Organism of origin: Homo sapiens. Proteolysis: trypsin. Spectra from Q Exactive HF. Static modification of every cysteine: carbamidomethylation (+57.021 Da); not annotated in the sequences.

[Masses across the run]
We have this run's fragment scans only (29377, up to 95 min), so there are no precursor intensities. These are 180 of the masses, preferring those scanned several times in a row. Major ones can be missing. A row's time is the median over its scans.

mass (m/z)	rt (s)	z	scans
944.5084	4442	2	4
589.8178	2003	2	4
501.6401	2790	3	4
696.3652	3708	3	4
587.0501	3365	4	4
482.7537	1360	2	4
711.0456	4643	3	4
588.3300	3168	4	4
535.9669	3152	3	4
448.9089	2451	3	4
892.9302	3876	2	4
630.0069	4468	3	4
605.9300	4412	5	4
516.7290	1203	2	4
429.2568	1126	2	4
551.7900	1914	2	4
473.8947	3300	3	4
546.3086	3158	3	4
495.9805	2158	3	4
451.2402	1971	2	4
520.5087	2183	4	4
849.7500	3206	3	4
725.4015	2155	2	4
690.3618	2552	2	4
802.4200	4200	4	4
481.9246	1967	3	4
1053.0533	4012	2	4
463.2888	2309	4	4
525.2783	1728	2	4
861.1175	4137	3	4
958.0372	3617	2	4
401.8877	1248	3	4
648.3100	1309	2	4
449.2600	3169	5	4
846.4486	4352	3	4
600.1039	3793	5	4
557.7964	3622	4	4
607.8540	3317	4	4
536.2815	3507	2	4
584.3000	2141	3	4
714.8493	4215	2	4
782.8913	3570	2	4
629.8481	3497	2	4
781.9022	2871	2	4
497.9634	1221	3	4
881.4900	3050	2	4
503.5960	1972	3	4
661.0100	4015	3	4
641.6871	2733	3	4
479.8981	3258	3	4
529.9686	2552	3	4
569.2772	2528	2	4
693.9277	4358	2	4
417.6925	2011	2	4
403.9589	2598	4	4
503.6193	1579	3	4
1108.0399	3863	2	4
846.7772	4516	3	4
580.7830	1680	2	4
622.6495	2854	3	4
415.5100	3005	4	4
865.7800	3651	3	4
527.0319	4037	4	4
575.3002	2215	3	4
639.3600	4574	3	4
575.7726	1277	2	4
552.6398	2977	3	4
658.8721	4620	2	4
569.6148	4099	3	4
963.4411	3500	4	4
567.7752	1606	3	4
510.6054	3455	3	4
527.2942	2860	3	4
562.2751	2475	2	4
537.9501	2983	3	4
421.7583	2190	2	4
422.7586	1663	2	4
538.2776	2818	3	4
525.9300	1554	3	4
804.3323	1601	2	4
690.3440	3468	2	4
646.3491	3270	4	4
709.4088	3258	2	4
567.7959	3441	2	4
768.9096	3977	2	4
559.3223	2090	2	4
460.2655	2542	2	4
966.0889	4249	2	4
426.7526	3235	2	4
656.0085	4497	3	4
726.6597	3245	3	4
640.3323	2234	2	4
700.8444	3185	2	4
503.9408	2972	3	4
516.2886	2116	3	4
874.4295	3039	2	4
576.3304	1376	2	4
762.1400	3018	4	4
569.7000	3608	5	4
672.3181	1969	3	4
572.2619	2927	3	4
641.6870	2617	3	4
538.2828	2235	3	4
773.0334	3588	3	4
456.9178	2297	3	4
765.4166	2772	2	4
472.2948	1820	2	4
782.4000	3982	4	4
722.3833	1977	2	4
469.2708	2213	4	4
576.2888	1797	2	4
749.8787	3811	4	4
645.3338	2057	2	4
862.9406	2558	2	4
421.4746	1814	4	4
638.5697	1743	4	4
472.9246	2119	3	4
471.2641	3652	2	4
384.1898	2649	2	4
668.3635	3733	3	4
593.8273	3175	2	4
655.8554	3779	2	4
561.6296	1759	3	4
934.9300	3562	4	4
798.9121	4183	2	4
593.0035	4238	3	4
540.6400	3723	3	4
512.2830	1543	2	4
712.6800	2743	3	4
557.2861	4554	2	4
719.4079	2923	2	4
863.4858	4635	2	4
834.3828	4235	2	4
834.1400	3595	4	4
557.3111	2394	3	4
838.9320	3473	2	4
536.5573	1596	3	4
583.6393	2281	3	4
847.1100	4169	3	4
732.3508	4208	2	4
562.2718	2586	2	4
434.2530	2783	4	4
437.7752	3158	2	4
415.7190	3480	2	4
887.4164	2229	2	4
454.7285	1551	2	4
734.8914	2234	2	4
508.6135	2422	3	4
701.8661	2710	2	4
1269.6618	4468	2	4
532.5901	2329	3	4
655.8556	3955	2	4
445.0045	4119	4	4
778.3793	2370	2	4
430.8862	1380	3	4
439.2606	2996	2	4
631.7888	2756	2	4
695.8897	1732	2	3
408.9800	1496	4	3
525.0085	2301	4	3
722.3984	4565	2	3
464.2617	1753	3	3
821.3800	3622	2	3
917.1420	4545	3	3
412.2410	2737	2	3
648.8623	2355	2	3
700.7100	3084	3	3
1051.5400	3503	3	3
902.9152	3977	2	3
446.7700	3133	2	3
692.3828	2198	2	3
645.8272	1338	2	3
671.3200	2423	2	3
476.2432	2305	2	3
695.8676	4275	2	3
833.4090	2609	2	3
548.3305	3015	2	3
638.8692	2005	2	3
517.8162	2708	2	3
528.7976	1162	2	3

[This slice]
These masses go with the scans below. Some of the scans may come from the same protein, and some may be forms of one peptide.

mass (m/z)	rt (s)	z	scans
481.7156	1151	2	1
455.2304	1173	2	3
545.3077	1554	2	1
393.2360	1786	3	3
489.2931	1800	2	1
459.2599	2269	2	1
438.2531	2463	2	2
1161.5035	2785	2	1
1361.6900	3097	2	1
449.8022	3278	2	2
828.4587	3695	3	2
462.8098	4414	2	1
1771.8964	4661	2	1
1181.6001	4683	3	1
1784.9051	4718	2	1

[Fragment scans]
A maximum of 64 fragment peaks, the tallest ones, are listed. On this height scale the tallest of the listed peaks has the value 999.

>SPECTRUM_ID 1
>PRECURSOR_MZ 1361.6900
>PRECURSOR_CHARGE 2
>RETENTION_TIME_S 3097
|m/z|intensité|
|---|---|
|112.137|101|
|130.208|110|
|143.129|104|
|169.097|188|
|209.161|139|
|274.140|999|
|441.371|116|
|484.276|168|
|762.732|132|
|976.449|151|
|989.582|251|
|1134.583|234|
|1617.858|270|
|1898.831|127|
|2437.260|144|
ID: FLQCAEQVQPPRSPATVEAQPLPAS isolated at M+1 (toss-up, 60%)
Source protein: Coiled-coil-helix-coiled-coil-helix domain-containing protein 5 (CHCHD5, Q9BSY4), if the peptide is right
Fragment matches: internal-PA = 169.097; y3 = 274.140; y5 = 484.276; b8 = 976.449; y16 = 1617.858

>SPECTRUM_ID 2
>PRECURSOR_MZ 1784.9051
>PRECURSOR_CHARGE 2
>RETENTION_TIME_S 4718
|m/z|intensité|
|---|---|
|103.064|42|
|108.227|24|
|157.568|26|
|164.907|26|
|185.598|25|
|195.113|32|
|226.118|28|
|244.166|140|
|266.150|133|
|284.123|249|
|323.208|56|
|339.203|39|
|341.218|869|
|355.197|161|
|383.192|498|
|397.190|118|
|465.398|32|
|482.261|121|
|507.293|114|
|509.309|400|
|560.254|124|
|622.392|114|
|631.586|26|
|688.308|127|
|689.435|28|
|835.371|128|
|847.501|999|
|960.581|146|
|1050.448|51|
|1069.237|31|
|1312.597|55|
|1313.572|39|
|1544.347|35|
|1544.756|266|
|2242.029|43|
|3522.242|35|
ID: (+26)-AGEVVPPAMYQFSQYVCQQTGLQIPQLPAPPK (toss-up, 40%)
Source protein: MICOS complex subunit MIC13 (MICOS13, Q5XKP0), if the peptide is right
Fragment matches: internal-PP = 195.113; internal-PQ = 226.118; y2 = 244.166; internal-PPA = 266.150; b3 = 284.123; y3-18 = 323.208; internal-QIP = 339.203; y3 = 341.218; a4 = 355.197; b4 = 383.192; internal-PPAM = 397.190; b5 = 482.261; internal-PQLPA = 507.293; y5 = 509.309; internal-PPAMY = 560.254; y6 = 622.392; internal-PPAMYQ = 688.308; y8 = 847.501; y9 = 960.581

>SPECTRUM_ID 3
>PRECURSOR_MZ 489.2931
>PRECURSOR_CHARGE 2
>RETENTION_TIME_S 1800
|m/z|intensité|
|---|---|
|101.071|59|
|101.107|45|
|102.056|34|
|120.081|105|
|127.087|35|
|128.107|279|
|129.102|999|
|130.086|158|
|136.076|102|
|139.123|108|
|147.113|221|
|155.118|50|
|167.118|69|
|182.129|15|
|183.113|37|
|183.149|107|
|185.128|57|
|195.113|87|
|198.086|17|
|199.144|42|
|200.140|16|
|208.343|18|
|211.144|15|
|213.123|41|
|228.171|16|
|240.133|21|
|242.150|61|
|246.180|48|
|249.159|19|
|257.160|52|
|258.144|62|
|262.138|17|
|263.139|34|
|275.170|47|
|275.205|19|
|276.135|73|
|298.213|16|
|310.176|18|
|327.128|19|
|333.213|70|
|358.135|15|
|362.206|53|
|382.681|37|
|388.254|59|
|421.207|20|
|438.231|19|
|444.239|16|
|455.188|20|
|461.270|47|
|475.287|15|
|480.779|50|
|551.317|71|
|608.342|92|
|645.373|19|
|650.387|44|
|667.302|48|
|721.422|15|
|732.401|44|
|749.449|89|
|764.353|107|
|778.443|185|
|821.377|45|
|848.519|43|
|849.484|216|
ID: KAGIFQSVK (near certain, 99%)
Source protein: Cytochrome c oxidase subunit 6C (COX6C, P09669)
Fragment matches: imm(Q) = 101.071; a1 = 101.107; imm(F) = 120.081; y1-18 = 129.102; y1-17 = 130.086; y1 = 147.113; b2-18 = 182.129; b2-17 = 183.113; b2 = 200.140; b3-17 = 240.133; internal-AGI = 242.150; y2 = 246.180; b3 = 257.160; y3 = 333.213; y4-17 = 444.239; y4 = 461.270; p-17^2 = 480.779; y5 = 608.342; b6 = 645.373; y6 = 721.422; b7 = 732.401; y7 = 778.443; y8 = 849.484
Further peaks fit a co-eluting peptide: KVVVYLQK (2+, m/z 488.81): b2 = 228.171; y2 = 275.170; y3 = 388.254; y4 = 551.317; y5 = 650.387; y6 = 749.449; y7 = 848.519

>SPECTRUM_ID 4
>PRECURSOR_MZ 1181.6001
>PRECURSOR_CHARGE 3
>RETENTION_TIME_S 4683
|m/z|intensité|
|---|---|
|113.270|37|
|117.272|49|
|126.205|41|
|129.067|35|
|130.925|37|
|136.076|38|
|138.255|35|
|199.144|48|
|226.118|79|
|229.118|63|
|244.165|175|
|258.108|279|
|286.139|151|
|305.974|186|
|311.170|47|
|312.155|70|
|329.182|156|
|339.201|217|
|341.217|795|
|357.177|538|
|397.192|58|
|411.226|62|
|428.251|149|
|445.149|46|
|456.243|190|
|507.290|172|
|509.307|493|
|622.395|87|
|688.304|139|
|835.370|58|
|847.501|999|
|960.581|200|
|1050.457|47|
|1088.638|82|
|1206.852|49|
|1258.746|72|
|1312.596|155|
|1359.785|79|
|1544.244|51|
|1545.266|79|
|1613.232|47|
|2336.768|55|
ID: AGEVVPPAMYQFSQYVCQQTGLQIPQLPAPPK (very likely, 90%)
Source protein: MICOS complex subunit MIC13 (MICOS13, Q5XKP0)
Fragment matches: b2 = 129.067; imm(Y) = 136.076; internal-VV = 199.144; internal-PQ = 226.118; internal-EV = 229.118; y2 = 244.165; b3 = 258.108; internal-GEV = 286.139; a4 = 329.182; internal-QIP = 339.201; y3 = 341.217; b4 = 357.177; internal-PPAM = 397.192; a5 = 428.251; b5 = 456.243; internal-PQLPA = 507.290; y5 = 509.307; y6 = 622.395; y8 = 847.501; y9 = 960.581; y10 = 1088.638; y12 = 1258.746; y13 = 1359.785

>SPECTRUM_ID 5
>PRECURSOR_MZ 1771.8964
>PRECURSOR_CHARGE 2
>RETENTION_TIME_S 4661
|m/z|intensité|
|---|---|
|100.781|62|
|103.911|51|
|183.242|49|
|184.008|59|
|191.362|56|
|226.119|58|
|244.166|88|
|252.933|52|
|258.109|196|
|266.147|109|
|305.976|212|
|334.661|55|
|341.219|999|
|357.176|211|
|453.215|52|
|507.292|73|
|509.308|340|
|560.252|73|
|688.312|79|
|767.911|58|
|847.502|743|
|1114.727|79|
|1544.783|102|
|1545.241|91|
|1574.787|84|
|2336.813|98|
The same neutral mass as scan 4, at another charge and at about the same time. Recurring here: that scan's b3, b4, y2, y3, y5 and y8.
ID: AGEVVPPAMYQFSQYVCQQTGLQIPQLPAPPK (toss-up, 60%)
Source protein: MICOS complex subunit MIC13 (MICOS13, Q5XKP0), if the peptide is right
Fragment matches: internal-PQ = 226.119; y2 = 244.166; b3 = 258.109; y3 = 341.219; b4 = 357.176; internal-PQLPA = 507.292; y5 = 509.308; internal-PPAMY = 560.252; internal-PPAMYQ = 688.312; y8 = 847.502

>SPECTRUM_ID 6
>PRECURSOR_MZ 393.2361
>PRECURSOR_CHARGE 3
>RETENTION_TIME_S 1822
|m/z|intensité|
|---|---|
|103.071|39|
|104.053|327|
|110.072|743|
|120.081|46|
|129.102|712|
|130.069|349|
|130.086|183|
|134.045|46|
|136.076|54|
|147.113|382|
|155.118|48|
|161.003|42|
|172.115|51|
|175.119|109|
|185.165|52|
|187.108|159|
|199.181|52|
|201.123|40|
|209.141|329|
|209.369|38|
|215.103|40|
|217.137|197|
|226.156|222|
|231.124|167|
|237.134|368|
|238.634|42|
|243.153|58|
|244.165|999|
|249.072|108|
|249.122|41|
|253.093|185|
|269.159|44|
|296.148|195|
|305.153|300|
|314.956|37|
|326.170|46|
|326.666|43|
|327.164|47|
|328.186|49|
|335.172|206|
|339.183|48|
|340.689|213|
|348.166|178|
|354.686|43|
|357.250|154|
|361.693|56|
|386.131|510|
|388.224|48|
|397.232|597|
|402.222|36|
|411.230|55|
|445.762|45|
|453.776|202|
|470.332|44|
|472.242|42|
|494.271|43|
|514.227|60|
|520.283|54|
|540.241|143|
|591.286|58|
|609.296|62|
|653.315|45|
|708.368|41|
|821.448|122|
ID: HVEKDVLIPK (near certain, 99%)
Source protein: COX assembly mitochondrial protein homolog (CMC1, Q7Z7K0)
Fragment matches: imm(H) = 110.072; y1-18 = 129.102; y1-17 = 130.086; y1 = 147.113; internal-DV-28 = 187.108; a2 = 209.141; internal-DV = 215.103; y2-18 = 226.156; b2 = 237.134; b4-18^2 = 238.634; y2 = 244.165; b5-18^2 = 296.148; b5^2 = 305.153; internal-DVL = 328.186; b3-18 = 348.166; b6^2 = 354.686; y3 = 357.250; b7-18^2 = 402.222; b7^2 = 411.230; y4 = 470.332; internal-VEKD = 472.242; b4 = 494.271; b5-18 = 591.286; b5 = 609.296; b6 = 708.368; b7 = 821.448

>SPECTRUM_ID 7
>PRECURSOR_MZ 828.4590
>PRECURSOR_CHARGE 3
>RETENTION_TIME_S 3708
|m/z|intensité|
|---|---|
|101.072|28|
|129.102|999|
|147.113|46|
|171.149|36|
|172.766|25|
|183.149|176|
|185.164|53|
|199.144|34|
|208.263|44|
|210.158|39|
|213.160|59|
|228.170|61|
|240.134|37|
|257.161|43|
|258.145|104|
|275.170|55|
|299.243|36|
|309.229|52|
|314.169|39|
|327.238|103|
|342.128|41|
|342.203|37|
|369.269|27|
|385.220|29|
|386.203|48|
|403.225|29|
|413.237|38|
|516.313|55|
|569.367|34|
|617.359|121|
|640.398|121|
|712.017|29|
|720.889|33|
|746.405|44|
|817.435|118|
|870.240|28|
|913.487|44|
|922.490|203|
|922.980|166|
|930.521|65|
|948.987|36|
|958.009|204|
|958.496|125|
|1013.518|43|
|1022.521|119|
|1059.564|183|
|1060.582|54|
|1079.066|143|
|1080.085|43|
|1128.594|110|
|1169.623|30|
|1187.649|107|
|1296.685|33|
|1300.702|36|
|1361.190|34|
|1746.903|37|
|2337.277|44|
ID: KVVLEAPDETTLKELAETLQQK (near certain, 99%)
Source protein: Putative peptidyl-tRNA hydrolase PTRHD1 (PTRHD1, Q6GMV3)
Fragment matches: imm(Q) = 101.072; y1-18 = 129.102; y1 = 147.113; internal-VV-28 = 171.149; internal-VL-28 = 185.164; internal-VV = 199.144; b2-18 = 210.158; internal-VL = 213.160; b2 = 228.170; y2-18 = 257.161; y2-17 = 258.145; y2 = 275.170; a3 = 299.243; b3-18 = 309.229; internal-LEA = 314.169; b3 = 327.238; internal-PDE = 342.128; internal-VLE = 342.203; y3-18 = 385.220; y3-17 = 386.203; y3 = 403.225; internal-VLEA = 413.237; y4 = 516.313; b5 = 569.367; y5 = 617.359; b6 = 640.398; y6 = 746.405; y7 = 817.435; y8-17 = 913.487; y16^2 = 922.490; y8 = 930.521; y17-18^2 = 948.987; y17^2 = 958.009; y18-18^2 = 1013.518; y18^2 = 1022.521; y9 = 1059.564; y19^2 = 1079.066; y20^2 = 1128.594; y21-17^2 = 1169.623; y10 = 1187.649; b12 = 1296.685; y15 = 1746.903; b21 = 2337.277

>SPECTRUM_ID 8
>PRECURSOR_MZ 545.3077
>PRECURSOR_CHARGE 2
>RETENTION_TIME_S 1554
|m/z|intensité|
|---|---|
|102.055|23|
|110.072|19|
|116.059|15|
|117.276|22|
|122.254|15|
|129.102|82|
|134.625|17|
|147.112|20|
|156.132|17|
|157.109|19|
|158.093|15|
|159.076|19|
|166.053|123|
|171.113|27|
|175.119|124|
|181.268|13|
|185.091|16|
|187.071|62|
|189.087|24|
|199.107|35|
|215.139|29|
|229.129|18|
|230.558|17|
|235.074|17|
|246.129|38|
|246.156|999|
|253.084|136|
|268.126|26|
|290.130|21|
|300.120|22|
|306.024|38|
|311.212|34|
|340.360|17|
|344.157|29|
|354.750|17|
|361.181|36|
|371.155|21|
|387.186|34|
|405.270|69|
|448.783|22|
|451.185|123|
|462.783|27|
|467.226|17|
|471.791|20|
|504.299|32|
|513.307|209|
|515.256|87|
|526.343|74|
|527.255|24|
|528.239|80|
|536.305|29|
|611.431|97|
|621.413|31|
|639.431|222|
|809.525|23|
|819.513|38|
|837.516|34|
ID: RLQKLPTSM(ox) (near certain, 98%)
Source protein: COX assembly mitochondrial protein homolog (CMC1, Q7Z7K0)
Fragment matches: y1-64 = 102.055; y1 = 166.053; y2-64 = 189.087; y2-18 = 235.074; y2 = 253.084; b5-18^2 = 311.212; y4-64 = 387.186; y4 = 451.185; b8^2 = 462.783; p-64^2 = 513.307; b4 = 526.343; p-18^2 = 536.305; a5 = 611.431; b5-18 = 621.413; b5 = 639.431; b7-18 = 819.513; b7 = 837.516

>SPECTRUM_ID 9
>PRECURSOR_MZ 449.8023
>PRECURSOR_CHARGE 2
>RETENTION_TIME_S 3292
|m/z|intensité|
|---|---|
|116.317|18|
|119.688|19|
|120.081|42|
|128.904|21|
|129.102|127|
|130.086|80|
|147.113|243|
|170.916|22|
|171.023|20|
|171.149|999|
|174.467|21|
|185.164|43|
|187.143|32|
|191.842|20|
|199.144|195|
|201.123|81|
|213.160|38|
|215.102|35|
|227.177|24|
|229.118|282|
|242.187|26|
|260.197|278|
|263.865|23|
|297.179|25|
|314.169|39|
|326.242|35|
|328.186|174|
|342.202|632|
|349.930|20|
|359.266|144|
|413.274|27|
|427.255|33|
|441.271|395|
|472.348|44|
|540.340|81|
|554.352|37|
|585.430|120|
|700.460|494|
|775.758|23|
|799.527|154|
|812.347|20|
ID: VVDLLVIK (near certain, 99%)
Source protein: NADH dehydrogenase [ubiquinone] 1 alpha subcomplex subunit 6 (NDUFA6, P56556)
Fragment matches: y1-18 = 129.102; y1-17 = 130.086; y1 = 147.113; a2 = 171.149; internal-LV-28 = 185.164; b2 = 199.144; internal-DL-28 = 201.123; internal-LV = 213.160; internal-VD = 215.102; internal-LL = 227.177; internal-DL = 229.118; y2-18 = 242.187; y2 = 260.197; b3 = 314.169; internal-LLV = 326.242; internal-VDL = 328.186; internal-DLL = 342.202; y3 = 359.266; b4 = 427.255; internal-VDLL = 441.271; y4 = 472.348; b5 = 540.340; y5 = 585.430; y6 = 700.460; y7 = 799.527

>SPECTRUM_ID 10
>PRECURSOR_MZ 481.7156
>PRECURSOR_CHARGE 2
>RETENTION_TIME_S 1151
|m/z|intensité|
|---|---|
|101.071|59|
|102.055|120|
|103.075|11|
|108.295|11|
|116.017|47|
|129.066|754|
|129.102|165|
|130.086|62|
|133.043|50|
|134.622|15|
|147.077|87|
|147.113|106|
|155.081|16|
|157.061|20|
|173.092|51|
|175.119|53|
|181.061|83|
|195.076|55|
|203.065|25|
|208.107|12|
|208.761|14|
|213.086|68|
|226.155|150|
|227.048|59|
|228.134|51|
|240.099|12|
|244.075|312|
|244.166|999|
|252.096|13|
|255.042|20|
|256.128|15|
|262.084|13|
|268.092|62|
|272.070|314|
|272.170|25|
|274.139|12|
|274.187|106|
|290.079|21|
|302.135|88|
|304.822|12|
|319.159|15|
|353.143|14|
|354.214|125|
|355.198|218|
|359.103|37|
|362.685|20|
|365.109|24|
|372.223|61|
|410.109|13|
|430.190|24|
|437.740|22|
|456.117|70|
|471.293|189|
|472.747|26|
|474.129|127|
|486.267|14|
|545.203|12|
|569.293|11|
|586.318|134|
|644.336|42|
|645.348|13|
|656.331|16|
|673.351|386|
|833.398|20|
ID: ECSDVQPK (near certain, 99%)
Source protein: NADH dehydrogenase [ubiquinone] 1 alpha subcomplex subunit 2 (NDUFA2, O43678)
Fragment matches: imm(Q) = 101.071; a1 = 102.055; y1-18 = 129.102; y1-17 = 130.086; imm(C(cam)) = 133.043; y1 = 147.113; internal-SD = 203.065; y2-18 = 226.155; internal-VQ = 228.134; y2 = 244.166; a2 = 262.084; b2-18 = 272.070; b2 = 290.079; internal-SDV = 302.135; y3-18 = 354.214; y3-17 = 355.198; b3-18 = 359.103; y3 = 372.223; internal-SDVQ = 430.190; y4 = 471.293; b4-18 = 474.129; y5-17 = 569.293; y5 = 586.318; y6-17 = 656.331; y6 = 673.351

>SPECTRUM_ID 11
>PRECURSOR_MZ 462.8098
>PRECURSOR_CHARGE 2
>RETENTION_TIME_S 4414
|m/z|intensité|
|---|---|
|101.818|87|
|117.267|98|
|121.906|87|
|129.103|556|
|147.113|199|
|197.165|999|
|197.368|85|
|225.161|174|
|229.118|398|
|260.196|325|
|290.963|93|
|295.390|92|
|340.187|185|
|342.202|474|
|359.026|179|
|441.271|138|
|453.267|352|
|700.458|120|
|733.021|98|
Compared with scan 9, the neutral mass is about 26.01 Da heavier. Shared peaks include scan 9's y1, y2 and y6. Moved by the same mass: scan 9's b2 to 225.161, b3 to 340.187, b4 to 453.267.
ID: (+26)-VVDLLVIK (very likely, 90%)
Source protein: NADH dehydrogenase [ubiquinone] 1 alpha subcomplex subunit 6 (NDUFA6, P56556)
Fragment matches: y1-18 = 129.103; y1 = 147.113; a2 = 197.165; b2 = 225.161; internal-DL = 229.118; y2 = 260.196; b3 = 340.187; internal-DLL = 342.202; internal-VDLL = 441.271; b4 = 453.267; y6 = 700.458

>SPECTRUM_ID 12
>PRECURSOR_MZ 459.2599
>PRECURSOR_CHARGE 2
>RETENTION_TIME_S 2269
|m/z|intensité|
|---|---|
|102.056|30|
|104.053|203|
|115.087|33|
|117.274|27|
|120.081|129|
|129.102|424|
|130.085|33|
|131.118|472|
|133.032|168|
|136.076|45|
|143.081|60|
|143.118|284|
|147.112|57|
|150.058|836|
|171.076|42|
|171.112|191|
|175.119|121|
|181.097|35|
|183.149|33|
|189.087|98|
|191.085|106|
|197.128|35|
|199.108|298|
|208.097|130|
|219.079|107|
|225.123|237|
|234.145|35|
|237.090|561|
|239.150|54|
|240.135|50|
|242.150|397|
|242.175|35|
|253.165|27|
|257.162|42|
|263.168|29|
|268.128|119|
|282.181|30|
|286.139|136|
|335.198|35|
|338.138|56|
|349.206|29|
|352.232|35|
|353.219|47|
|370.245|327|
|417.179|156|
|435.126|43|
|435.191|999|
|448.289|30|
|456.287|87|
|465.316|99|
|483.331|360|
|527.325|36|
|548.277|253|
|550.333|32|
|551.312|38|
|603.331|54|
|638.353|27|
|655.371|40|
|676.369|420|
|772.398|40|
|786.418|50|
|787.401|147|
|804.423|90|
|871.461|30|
ID: LQKLPTSM (near certain, 99%)
Source protein: COX assembly mitochondrial protein homolog (CMC1, Q7Z7K0)
Fragment matches: imm(M) = 104.053; y1 = 150.058; internal-TS-18 = 171.076; internal-PT-28 = 171.112; internal-PT-18 = 181.097; internal-TS = 189.087; internal-PT = 199.108; y2-18 = 219.079; b2-17 = 225.123; y2 = 237.090; b2 = 242.150; internal-QK = 257.162; internal-PTS-18 = 268.128; b5-17^2 = 282.181; internal-PTS = 286.139; y3 = 338.138; b3-18 = 352.232; b3-17 = 353.219; b3 = 370.245; y4-18 = 417.179; y4 = 435.191; b4-18 = 465.316; b4 = 483.331; y5 = 548.277; y6 = 676.369; y7-18 = 786.418; y7-17 = 787.401; y7 = 804.423

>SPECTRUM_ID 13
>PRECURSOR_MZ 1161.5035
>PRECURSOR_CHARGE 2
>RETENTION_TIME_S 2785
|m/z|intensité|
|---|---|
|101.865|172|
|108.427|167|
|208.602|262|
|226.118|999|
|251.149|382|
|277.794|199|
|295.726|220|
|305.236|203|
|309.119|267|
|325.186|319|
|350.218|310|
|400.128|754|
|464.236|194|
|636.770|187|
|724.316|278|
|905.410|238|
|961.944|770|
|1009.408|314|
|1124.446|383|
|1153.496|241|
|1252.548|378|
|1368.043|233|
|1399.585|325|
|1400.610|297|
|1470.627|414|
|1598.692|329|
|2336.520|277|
ID: (pyro)-QCQPQVQAFKDCMSEQQAR (very likely, 90%)
Source protein: Cytochrome c oxidase assembly factor 4 homolog, mitochondrial (COA4, Q9NYJ1)
Fragment matches: internal-QP = 226.118; internal-PQV = 325.186; b3 = 400.128; b6 = 724.316; b8-18 = 905.410; y16^2 = 961.944; y8 = 1009.408; y9 = 1124.446; y10 = 1252.548; y11 = 1399.585; y12 = 1470.627; y13 = 1598.692

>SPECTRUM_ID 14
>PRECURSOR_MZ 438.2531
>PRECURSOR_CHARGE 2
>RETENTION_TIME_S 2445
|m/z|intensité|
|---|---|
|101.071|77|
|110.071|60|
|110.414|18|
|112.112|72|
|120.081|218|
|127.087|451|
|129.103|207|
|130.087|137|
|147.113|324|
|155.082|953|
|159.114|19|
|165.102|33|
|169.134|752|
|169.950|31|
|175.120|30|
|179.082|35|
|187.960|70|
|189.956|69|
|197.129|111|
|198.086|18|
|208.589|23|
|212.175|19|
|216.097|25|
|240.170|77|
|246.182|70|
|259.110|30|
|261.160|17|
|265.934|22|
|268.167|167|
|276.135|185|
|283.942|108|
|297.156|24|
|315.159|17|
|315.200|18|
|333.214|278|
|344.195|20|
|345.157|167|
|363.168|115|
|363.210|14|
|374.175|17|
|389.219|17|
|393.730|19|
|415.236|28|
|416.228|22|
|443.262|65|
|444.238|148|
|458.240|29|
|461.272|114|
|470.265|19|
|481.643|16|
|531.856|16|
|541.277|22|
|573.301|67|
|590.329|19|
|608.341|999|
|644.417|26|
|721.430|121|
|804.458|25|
Against scan 3, the neutral mass is about 102.08 Da lighter. Shared peaks include that scan's y1, y2, y3, y4, y5 and y6. Moved by the same mass: that scan's b3 to 155.082 (b2 here).
ID: (+26)-AGIFQSVK (likely, 80%)
Source protein: Cytochrome c oxidase subunit 6C (COX6C, P09669), if the peptide is right
Fragment matches: imm(Q) = 101.071; imm(F) = 120.081; a2 = 127.087; y1-18 = 129.103; y1-17 = 130.087; y1 = 147.113; b2 = 155.082; internal-QS-18 = 198.086; internal-QS = 216.097; a3 = 240.170; y2 = 246.182; internal-IF = 261.160; b3 = 268.167; internal-FQ = 276.135; y3-18 = 315.200; y3 = 333.214; internal-FQS-18 = 345.157; internal-FQS = 363.168; internal-IFQ = 389.219; b4 = 415.236; y4-18 = 443.262; y4 = 461.272; y5-18 = 590.329; y5 = 608.341; y6 = 721.430

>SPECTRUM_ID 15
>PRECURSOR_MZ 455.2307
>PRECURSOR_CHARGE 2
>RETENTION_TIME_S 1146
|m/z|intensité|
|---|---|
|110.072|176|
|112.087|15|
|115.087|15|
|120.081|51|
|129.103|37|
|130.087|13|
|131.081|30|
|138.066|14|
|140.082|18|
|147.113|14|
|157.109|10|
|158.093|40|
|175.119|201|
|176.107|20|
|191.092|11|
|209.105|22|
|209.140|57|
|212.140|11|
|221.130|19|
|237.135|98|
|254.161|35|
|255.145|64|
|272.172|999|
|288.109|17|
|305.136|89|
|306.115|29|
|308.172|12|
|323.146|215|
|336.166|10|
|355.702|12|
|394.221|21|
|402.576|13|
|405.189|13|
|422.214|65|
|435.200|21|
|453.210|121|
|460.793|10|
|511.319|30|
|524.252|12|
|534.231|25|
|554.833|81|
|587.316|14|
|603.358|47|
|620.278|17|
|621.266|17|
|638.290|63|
ID: NAHVTDPR (near certain, 98%)
Source protein: NADH dehydrogenase [ubiquinone] 1 alpha subcomplex subunit 6 (NDUFA6, P56556)
Fragment matches: imm(H) = 110.072; imm(R-17) = 112.087; y1-18 = 157.109; a2 = 158.093; y1 = 175.119; internal-AH = 209.105; internal-HV-28 = 209.140; internal-HV = 237.135; y2-18 = 254.161; y2-17 = 255.145; y2 = 272.172; b3-18 = 305.136; internal-AHV = 308.172; b3 = 323.146; a4 = 394.221; b4-17 = 405.189; b4 = 422.214; internal-HVTD = 453.210; y5 = 587.316; b6-18 = 620.278; b6-17 = 621.266; b6 = 638.290

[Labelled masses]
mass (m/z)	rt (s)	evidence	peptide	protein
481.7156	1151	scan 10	ECSDVQPK	NDUFA2
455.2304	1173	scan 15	NAHVTDPR	NDUFA6
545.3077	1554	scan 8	RLQKLPTSM(ox)	CMC1
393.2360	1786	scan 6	HVEKDVLIPK	CMC1
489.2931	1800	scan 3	KAGIFQSVK	COX6C
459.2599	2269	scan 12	LQKLPTSM	CMC1
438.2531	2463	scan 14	(+26)-AGIFQSVK (uncertain)	COX6C, if the peptide is right
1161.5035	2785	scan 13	(pyro)-QCQPQVQAFKDCMSEQQAR	COA4
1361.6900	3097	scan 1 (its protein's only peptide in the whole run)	FLQCAEQVQPPRSPATVEAQPLPAS isolated at M+1 (uncertain)	CHCHD5, if the peptide is right (rests on one peptide)
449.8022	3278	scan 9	VVDLLVIK	NDUFA6
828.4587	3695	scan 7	KVVLEAPDETTLKELAETLQQK	PTRHD1
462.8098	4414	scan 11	(+26)-VVDLLVIK	NDUFA6
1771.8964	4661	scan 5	AGEVVPPAMYQFSQYVCQQTGLQIPQLPAPPK (uncertain)	MICOS13, if the peptide is right
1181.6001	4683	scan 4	AGEVVPPAMYQFSQYVCQQTGLQIPQLPAPPK	MICOS13
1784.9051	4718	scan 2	(+26)-AGEVVPPAMYQFSQYVCQQTGLQIPQLPAPPK (only a guess)	MICOS13, if the peptide is right

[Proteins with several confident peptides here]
- Scans 6, 8 and 12: 3 peptides of COX assembly mitochondrial protein homolog (CMC1, Q7Z7K0). These scans cover residues 12-21 and 98-106 of its 106 residues.
- Scans 9, 11 and 15: 2 peptides of NADH dehydrogenase [ubiquinone] 1 alpha subcomplex subunit 6 (NDUFA6, P56556). These scans cover residues 70-85 of its 128 residues.